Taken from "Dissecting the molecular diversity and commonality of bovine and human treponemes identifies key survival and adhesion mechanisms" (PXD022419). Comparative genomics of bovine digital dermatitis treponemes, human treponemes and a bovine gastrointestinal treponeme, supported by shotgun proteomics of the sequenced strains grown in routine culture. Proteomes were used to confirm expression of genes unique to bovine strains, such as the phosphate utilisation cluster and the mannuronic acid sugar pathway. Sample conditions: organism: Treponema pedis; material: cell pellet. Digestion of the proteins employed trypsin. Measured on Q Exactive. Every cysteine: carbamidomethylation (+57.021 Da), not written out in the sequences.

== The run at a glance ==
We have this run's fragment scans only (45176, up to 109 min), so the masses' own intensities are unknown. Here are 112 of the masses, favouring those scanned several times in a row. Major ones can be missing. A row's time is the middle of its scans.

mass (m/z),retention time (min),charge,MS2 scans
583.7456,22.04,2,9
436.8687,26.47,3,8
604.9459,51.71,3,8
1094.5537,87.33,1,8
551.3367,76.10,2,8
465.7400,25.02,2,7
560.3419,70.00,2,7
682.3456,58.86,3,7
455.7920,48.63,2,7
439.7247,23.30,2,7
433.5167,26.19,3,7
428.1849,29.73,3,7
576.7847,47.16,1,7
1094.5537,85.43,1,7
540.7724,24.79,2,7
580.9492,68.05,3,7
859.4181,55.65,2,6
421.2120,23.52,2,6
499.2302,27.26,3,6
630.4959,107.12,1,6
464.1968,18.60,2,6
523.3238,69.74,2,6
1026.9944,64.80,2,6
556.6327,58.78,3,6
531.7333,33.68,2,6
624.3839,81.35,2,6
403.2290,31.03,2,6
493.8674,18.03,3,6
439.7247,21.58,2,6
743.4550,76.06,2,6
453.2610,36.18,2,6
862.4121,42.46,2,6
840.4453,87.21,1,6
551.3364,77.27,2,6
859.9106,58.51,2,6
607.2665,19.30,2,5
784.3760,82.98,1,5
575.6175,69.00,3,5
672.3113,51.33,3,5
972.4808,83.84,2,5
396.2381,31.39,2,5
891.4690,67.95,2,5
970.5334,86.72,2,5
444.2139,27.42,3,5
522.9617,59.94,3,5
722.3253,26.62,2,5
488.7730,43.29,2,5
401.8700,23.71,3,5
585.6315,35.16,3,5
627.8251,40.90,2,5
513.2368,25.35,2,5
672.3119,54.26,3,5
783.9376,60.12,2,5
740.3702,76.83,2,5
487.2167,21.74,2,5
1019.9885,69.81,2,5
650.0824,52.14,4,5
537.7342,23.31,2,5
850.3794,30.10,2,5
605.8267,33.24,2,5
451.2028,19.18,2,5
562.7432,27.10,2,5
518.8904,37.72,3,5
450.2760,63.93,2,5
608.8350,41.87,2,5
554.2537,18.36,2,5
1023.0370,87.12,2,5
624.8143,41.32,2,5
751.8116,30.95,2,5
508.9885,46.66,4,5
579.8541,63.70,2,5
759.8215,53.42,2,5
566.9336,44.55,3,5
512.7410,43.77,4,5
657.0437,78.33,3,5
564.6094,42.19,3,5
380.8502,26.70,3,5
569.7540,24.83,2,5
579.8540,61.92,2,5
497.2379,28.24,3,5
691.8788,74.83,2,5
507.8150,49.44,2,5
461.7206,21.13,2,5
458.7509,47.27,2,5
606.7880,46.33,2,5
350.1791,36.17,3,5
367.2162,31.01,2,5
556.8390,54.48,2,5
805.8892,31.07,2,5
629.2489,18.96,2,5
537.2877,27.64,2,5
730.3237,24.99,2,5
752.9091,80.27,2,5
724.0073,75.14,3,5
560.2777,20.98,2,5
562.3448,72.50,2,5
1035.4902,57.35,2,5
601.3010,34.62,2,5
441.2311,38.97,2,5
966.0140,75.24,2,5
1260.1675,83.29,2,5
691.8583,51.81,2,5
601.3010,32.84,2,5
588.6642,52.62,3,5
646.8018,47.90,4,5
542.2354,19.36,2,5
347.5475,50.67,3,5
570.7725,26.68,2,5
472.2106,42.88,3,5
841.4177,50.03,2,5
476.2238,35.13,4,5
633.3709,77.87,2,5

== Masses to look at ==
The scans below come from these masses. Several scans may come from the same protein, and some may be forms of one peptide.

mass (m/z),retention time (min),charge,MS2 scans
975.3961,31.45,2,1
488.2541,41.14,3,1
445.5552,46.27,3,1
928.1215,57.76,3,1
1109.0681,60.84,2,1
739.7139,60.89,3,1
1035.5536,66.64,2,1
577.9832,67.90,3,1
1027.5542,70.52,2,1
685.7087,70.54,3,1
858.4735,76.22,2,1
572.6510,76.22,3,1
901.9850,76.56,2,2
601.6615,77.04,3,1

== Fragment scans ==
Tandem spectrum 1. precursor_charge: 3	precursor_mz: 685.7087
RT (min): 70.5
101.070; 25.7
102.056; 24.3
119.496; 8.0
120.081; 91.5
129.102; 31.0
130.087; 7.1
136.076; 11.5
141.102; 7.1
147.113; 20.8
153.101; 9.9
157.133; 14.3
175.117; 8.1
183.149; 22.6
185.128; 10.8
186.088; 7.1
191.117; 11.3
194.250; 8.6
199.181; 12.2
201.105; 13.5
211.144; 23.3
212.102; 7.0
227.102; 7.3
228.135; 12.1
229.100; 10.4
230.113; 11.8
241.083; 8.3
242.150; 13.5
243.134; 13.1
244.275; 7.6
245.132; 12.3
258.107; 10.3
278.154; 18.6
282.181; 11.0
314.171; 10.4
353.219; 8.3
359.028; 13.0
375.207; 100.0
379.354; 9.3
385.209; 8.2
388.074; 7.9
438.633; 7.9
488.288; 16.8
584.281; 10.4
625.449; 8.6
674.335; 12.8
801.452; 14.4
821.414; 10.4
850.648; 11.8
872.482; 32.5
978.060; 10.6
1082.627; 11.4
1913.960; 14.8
Assignment: AGTQLMLQEPLAALELPMK isolated at M+1, 90%
From: Putative exported beta-lactamase protein (TPE_2035, S6A8V9, Treponema pedis)
Assignments: y3 (375.207), y8 (872.482), y1-H2O (129.102), a2 (101.070), imm E (102.056), y1 (147.113), y2 (278.154), y4 (488.288), y7 (801.452), b3 (230.113), y10 (1082.627), PLA internal (282.181), b6-H2O (584.281), ALE internal (314.171), PLAA internal (353.219), AALE internal (385.209), y1-NH3 (130.087), b3-H2O (212.102)

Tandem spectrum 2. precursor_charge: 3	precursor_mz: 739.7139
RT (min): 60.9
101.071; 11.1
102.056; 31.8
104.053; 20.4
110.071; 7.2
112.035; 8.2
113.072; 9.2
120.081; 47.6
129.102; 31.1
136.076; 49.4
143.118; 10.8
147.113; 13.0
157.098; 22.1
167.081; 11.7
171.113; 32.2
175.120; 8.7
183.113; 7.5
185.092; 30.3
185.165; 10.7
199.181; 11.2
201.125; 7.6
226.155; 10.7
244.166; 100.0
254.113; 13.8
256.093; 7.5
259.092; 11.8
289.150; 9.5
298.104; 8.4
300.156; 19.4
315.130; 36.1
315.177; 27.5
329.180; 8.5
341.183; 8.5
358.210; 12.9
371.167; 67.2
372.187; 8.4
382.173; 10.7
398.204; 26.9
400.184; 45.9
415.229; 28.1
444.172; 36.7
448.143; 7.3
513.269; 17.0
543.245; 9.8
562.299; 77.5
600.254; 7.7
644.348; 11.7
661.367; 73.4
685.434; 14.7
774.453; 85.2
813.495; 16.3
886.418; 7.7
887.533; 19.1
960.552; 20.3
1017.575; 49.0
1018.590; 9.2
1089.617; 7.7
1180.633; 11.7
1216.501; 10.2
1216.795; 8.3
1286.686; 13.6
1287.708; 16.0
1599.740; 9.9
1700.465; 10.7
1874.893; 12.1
Assignment: NAEEVGLSMPSSQIIVFGNPK, 99%
From: Putative exported beta-lactamase protein (TPE_2035, S6A8V9, Treponema pedis)
Assignments: y2 (244.166), y7 (774.453), y5 (562.299), y6 (661.367), imm F (120.081), PSSQ internal (400.184), b4 (444.172), b3 (315.130), GL internal (171.113), imm E (102.056), y1-H2O (129.102), PS internal (185.092), y4 (415.229), y4-NH3 (398.204), VG internal (157.098), imm M (104.053), y8 (887.533), PSSQI internal (513.269), y1 (147.113), y3 (358.210), EE internal (259.092), y6-NH3 (644.348), PS-H2O internal (167.081), imm Q (101.071), GL-CO internal (143.118), y2-H2O (226.155), b5 (543.245), SQI internal (329.180), y3-NH3 (341.183), b3-NH3 (298.104), b6 (600.254), LS internal (201.125), LS-H2O internal (183.113)

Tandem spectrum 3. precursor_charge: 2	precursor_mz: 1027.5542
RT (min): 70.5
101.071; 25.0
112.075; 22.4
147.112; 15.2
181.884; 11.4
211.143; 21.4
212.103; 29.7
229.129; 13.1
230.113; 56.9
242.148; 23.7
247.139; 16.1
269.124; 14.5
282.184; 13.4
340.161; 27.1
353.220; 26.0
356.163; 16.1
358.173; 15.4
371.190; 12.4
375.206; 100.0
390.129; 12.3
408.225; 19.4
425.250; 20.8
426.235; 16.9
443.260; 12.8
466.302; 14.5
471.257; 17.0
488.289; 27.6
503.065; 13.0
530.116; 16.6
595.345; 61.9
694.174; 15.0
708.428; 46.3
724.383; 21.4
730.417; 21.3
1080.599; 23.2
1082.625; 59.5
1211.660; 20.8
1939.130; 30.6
Assignment: AGTQLMLQEPLAALELPMK, 99%
From: Putative exported beta-lactamase protein (TPE_2035, S6A8V9, Treponema pedis)
Assignments: y3 (375.206), PLAALE internal (595.345), y10 (1082.625), b3 (230.113), b3-H2O (212.103), y4 (488.289), b4-H2O (340.161), PLAA internal (353.220), a2 (101.071), QL internal (242.148), PL internal (211.143), y6 (730.417), y11 (1211.660), b5 (471.257), b4 (358.173), y1 (147.112), PLAAL internal (466.302), a5 (443.260), LQE internal (371.190)

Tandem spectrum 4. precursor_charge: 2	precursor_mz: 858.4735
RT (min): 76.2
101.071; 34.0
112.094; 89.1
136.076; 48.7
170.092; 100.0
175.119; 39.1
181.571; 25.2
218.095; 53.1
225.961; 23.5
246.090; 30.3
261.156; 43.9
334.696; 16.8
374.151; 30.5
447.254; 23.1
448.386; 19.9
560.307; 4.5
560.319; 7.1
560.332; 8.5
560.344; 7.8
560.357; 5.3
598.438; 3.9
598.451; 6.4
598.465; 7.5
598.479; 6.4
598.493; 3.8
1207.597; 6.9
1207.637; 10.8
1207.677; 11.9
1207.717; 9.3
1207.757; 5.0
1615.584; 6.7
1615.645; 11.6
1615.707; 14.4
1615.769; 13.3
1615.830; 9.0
Assignment: NMQNLLETIVLSVNK, 90%
From: Putative exported beta-lactamase protein (TPE_2035, S6A8V9, Treponema pedis)
Assignments: a2 (218.095), y2 (261.156), imm Q (101.071), b3 (374.151), b2 (246.090), y4 (447.254), y5 (560.344)

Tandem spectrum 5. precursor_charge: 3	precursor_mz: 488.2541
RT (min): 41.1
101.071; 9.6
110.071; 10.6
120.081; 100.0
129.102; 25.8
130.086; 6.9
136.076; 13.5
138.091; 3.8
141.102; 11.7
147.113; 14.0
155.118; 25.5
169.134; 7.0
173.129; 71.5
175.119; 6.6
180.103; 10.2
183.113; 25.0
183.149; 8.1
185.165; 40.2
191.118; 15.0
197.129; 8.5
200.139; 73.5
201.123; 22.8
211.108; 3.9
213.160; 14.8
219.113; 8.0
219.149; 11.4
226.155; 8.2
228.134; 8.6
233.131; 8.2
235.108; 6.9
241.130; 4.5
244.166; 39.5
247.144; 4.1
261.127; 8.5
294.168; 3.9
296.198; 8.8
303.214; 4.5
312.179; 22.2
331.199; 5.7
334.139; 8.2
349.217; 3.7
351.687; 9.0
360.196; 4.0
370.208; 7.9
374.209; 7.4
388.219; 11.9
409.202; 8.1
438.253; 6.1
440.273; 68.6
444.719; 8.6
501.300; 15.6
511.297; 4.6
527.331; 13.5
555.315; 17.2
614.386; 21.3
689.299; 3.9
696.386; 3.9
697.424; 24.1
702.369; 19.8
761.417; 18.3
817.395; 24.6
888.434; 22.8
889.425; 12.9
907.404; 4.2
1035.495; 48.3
Assignment: NLTVFADFDHRK, 99%
From: Putative exported beta-lactamase protein (TPE_2035, S6A8V9, Treponema pedis)
Assignments: imm F (120.081), a2 (200.139), y3 (440.273), y8 (1035.495), y1-H2O (129.102), y6 (817.395), y7 (888.434), y5 (702.369), y1 (147.113), imm H (110.071), y5++ (351.687), y7++ (444.719), b2 (228.134), FAD internal (334.139), y6++ (409.202), y1-NH3 (130.086), y2 (303.214), b2-NH3 (211.108)
Probably mixed in: VLM[Oxidation]ILGSPK (2+), giving b2 (213.160), y2 (244.166), y3 (331.199), b3 (360.196), y4 (388.219), y5 (501.300), y6 (614.386)

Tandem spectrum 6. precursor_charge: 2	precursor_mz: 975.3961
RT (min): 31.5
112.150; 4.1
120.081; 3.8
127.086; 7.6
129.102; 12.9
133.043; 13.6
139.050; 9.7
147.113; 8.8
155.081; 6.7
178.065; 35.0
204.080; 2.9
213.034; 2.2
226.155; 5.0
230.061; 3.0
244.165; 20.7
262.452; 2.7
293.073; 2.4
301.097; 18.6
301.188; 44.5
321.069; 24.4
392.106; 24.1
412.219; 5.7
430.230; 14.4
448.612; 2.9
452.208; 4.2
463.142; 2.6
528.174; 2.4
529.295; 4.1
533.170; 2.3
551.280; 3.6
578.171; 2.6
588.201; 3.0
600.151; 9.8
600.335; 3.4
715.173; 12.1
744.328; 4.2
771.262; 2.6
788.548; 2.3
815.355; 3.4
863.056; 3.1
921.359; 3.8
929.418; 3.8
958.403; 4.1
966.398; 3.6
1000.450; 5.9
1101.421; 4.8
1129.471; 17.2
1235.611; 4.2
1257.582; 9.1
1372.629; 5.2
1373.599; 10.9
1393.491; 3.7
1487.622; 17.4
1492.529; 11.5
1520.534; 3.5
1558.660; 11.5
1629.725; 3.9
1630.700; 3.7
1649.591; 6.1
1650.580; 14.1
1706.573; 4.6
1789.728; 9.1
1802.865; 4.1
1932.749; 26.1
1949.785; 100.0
Assignment: CCAADDKEACFAVEGPK with a sodium ion in place of a proton (+21.982 Da); the site is not settled, 90%
From: Albumin (ALB, P02769, Bos taurus), a common contaminant
Assignments: p (1949.785), y3 (301.188), b2 (321.069), b3 (392.106), y2 (244.165), y13 (1487.622), y4 (430.230), a1 (133.043), y1-H2O (129.102), b6 (715.173), y14 (1558.660), y16 (1789.728), y1 (147.113), GP-CO internal (127.086), GP internal (155.081), b14 (1649.591), y4-H2O (412.219), y12 (1372.629), y2-H2O (226.155), y13++ (744.328), y11 (1235.611), y5 (529.295), y15 (1629.725), imm F (120.081), p-H2O++ (966.398), b13 (1520.534), y15++ (815.355), y6 (600.335), b4 (463.142), b5 (578.171), a2 (293.073)

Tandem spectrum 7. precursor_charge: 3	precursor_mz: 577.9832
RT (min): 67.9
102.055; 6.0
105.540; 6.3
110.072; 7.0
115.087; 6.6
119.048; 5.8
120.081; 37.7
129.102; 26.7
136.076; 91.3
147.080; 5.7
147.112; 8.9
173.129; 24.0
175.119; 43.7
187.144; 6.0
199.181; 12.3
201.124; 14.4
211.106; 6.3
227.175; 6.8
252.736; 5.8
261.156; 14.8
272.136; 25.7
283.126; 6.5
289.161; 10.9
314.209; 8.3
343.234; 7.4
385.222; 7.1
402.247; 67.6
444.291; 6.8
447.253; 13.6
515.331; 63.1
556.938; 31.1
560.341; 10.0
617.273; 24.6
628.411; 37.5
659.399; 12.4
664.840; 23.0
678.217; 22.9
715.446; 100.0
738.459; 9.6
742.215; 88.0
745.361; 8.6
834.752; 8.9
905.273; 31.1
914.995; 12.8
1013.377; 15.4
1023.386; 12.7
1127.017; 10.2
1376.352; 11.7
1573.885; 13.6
Against scan 4, the neutral mass is about 16.00 Da heavier. Shared peaks include scan 4's y2, y4 and y5.
Assignment: NM[Oxidation]QNLLETIVLSVNK, 90%
From: Putative exported beta-lactamase protein (TPE_2035, S6A8V9, Treponema pedis)
Assignments: y1-H2O (129.102), b5 (617.273), y2 (261.156), y4 (447.253), y6 (659.399), y5 (560.341), y1 (147.112), imm E (102.055)

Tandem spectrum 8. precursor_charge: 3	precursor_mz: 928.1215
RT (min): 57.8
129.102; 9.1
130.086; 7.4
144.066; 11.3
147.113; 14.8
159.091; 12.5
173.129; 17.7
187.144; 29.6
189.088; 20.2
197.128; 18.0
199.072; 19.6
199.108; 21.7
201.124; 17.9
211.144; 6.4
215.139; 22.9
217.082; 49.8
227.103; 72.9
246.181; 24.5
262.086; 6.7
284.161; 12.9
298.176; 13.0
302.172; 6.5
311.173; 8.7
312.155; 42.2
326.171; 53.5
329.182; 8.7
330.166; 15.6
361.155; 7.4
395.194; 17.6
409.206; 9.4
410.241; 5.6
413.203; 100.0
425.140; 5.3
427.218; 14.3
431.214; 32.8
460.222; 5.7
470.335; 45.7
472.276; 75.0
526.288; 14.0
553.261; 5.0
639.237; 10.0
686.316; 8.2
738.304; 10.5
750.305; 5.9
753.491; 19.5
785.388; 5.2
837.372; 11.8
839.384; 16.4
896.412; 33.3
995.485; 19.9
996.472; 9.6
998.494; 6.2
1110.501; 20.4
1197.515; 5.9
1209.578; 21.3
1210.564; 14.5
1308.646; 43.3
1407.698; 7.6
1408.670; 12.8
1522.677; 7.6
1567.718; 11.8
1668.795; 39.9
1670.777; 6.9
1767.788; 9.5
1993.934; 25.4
Assignment: no reliable match

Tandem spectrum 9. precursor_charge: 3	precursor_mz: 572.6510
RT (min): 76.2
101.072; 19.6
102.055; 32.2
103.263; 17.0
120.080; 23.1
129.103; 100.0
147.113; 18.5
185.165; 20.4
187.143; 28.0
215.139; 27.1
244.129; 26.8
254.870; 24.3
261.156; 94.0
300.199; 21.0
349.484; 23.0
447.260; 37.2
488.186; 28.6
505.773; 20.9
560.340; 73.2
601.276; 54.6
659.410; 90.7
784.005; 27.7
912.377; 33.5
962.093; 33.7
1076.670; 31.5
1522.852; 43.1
The same neutral mass as scan 4, at another charge and at about the same time. Recurring here: scan 4's y2, y4 and y5.
Assignment: NMQNLLETIVLSVNK, 99%
From: Putative exported beta-lactamase protein (TPE_2035, S6A8V9, Treponema pedis)
Assignments: y1-H2O (129.103), y2 (261.156), y6 (659.410), y5 (560.340), b5 (601.276), y4 (447.260), imm E (102.055), TI-CO internal (187.143), TI internal (215.139), y2-NH3 (244.129), imm Q (101.072), y1 (147.113)

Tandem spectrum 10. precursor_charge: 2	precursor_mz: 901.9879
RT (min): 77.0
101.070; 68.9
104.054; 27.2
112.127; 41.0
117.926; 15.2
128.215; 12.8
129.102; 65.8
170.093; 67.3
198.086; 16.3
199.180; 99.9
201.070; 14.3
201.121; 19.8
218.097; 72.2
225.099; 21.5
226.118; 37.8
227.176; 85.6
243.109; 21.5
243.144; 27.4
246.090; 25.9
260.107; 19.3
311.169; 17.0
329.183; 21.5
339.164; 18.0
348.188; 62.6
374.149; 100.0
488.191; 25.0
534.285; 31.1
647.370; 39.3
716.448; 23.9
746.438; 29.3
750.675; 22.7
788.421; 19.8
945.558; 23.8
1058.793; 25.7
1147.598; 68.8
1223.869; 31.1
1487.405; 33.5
Compared with scan 4, this peptide measures about 87.03 Da heavier. Shared peaks include scan 4's b2 and b3. Shifted by that mass: that scan's y2 to 348.188 (y3 here), y4 to 534.285 (y5 here), y5 to 647.370 (y6 here).
Assignment: NMQNLLETIVLSVNKS, 90%
From: Putative exported beta-lactamase protein (TPE_2035, S6A8V9, Treponema pedis)
Assignments: b3 (374.149), a2 (218.097), imm Q (101.070), y3 (348.188), y6 (647.370), y5 (534.285), y7 (746.438), imm M (104.054), b2 (246.090), b4 (488.191)

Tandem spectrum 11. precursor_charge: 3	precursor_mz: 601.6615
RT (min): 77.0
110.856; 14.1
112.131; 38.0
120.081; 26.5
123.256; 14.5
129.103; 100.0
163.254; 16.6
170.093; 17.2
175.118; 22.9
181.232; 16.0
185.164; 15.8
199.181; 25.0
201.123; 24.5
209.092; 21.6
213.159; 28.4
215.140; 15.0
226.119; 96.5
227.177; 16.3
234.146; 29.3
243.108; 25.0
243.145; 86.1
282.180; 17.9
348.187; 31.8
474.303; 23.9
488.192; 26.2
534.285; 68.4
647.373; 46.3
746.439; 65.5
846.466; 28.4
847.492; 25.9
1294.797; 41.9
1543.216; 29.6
Same neutral mass as scan 10, at another charge and at about the same time. Shared peaks include that scan's b4, y3, y5, y6 and y7.
Assignment: NMQNLLETIVLSVNKS, 90%
From: Putative exported beta-lactamase protein (TPE_2035, S6A8V9, Treponema pedis)
Assignments: y5 (534.285), y7 (746.439), y6 (647.373), y3 (348.187), y2 (234.146), b4 (488.192)

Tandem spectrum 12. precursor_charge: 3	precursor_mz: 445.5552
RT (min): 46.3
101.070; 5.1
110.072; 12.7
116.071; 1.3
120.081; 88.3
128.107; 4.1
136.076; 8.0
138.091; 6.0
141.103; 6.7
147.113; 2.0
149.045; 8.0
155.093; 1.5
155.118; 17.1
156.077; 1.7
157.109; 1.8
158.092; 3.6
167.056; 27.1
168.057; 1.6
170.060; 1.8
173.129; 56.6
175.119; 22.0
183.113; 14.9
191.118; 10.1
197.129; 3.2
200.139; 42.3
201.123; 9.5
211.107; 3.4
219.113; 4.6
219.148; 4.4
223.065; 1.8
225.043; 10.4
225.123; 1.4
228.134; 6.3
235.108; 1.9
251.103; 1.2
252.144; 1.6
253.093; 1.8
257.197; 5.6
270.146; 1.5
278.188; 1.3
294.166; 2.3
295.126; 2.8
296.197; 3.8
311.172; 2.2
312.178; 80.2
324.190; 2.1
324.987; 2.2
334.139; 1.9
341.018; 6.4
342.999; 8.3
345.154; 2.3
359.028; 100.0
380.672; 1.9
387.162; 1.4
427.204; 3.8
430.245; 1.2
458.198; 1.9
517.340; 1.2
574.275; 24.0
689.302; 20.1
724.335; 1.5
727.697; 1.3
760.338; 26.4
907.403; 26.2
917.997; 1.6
Relative to scan 5, this peptide measures about 128.10 Da lighter. Recurring here: scan 5's b2. Moved by the same mass, divided by the ion's charge: scan 5's y2 to 175.119 (y1 here), y3 to 312.178 (y2 here), y5 to 574.275 (y4 here), y6 to 689.302 (y5 here), y6++ to 345.154 (y5++ here).
Assignment: NLTVFADFDHR, 99%
From: Putative exported beta-lactamase protein (TPE_2035, S6A8V9, Treponema pedis)
Assignments: imm F (120.081), y2 (312.178), TV-CO internal (173.129), a2 (200.139), y6 (760.338), y7 (907.403), y4 (574.275), y1 (175.119), y5 (689.302), TV-H2O internal (183.113), imm H (110.072), FA-CO internal (191.118), TV internal (201.123), b2 (228.134), FA internal (219.113), y3 (427.204), y1-NH3 (158.092), b2-NH3 (211.107), y5++ (345.154), y2-H2O (294.166), b3-H2O (311.172), FAD internal (334.139), y6++ (380.672), y1-H2O (157.109), DH internal (253.093)

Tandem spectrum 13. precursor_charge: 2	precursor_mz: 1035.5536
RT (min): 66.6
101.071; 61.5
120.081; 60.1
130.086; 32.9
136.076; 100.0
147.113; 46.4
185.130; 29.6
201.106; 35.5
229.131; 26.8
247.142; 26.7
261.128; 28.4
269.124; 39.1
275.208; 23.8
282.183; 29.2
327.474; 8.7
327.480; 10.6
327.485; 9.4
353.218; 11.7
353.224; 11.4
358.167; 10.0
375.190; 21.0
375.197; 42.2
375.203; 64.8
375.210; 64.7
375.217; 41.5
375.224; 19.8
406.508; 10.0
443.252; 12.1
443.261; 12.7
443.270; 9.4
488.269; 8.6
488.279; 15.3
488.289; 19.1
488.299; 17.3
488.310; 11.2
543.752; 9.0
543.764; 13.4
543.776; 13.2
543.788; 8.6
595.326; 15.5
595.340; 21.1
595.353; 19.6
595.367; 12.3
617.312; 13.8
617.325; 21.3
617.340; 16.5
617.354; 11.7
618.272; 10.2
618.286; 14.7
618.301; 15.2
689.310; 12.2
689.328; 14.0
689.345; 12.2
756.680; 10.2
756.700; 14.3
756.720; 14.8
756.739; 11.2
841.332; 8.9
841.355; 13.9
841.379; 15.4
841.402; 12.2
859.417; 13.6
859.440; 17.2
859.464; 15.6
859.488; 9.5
Relative to scan 3, the neutral mass is about 16.00 Da heavier. Recurring here: scan 3's b4, y1, y3 and y4.
Assignment: AGTQLM[Oxidation]LQEPLAALELPMK, 90%
From: Putative exported beta-lactamase protein (TPE_2035, S6A8V9, Treponema pedis)
Assignments: y3 (375.203), a2 (101.071), y1 (147.113), y1-NH3 (130.086), PLA internal (282.183), y2-NH3 (261.128), PLAALE internal (595.340), y4 (488.289), b8 (859.440), y5 (617.340), b6 (618.286), PLAA internal (353.218), b4 (358.167)

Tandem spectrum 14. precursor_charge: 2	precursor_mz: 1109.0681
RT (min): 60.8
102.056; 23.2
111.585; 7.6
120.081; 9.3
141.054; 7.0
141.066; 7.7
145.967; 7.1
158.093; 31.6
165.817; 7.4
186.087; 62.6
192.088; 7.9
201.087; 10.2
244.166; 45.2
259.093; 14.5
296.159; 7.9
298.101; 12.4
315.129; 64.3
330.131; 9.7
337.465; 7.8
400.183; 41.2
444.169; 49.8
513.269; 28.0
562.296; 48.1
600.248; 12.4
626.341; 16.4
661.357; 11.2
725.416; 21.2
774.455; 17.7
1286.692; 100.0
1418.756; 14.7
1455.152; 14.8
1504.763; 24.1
The same neutral mass as scan 2, in a different charge state and at about the same time. The peaks in common include scan 2's b3, b4, y2, y5, y6 and y7.
Assignment: NAEEVGLSMPSSQIIVFGNPK, 90%
From: Putative exported beta-lactamase protein (TPE_2035, S6A8V9, Treponema pedis)
Assignments: y12 (1286.692), b3 (315.129), b2 (186.087), b4 (444.169), y5 (562.296), y2 (244.166), PSSQ internal (400.183), a2 (158.093), y14 (1504.763), imm E (102.056), y7 (774.455), EE internal (259.093), b3-NH3 (298.101), y6 (661.357), AE internal (201.087), AEE internal (330.131), imm F (120.081)

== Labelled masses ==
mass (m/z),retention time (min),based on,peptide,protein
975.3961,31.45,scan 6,"CCAADDKEACFAVEGPK, carrying a sodium ion in place of a proton (+21.982 Da) at an undetermined site","ALB of Bos taurus, a contaminant"
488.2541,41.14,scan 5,NLTVFADFDHRK,Putative exported beta-lactamase protein (S6A8V9)
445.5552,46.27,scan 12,NLTVFADFDHR,Putative exported beta-lactamase protein (S6A8V9)
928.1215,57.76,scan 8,unassigned,-
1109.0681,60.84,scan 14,NAEEVGLSMPSSQIIVFGNPK,Putative exported beta-lactamase protein (S6A8V9)
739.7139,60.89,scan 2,NAEEVGLSMPSSQIIVFGNPK,Putative exported beta-lactamase protein (S6A8V9)
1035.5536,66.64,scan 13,AGTQLM[Oxidation]LQEPLAALELPMK,Putative exported beta-lactamase protein (S6A8V9)
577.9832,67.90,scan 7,NM[Oxidation]QNLLETIVLSVNK,Putative exported beta-lactamase protein (S6A8V9)
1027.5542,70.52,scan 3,AGTQLMLQEPLAALELPMK,Putative exported beta-lactamase protein (S6A8V9)
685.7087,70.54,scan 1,AGTQLMLQEPLAALELPMK isolated at M+1,Putative exported beta-lactamase protein (S6A8V9)
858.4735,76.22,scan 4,NMQNLLETIVLSVNK,Putative exported beta-lactamase protein (S6A8V9)
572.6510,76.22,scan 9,NMQNLLETIVLSVNK,Putative exported beta-lactamase protein (S6A8V9)
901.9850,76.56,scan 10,NMQNLLETIVLSVNKS,Putative exported beta-lactamase protein (S6A8V9)
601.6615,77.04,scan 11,NMQNLLETIVLSVNKS,Putative exported beta-lactamase protein (S6A8V9)

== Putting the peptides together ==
- Scans 1, 2, 3, 4, 5, 7, 9, 10, 11, 12, 13 and 14: 6 peptides of Putative exported beta-lactamase protein (TPE_2035, S6A8V9, Treponema pedis). These scans cover residues 50-101 and 136-151 of its 151 residues.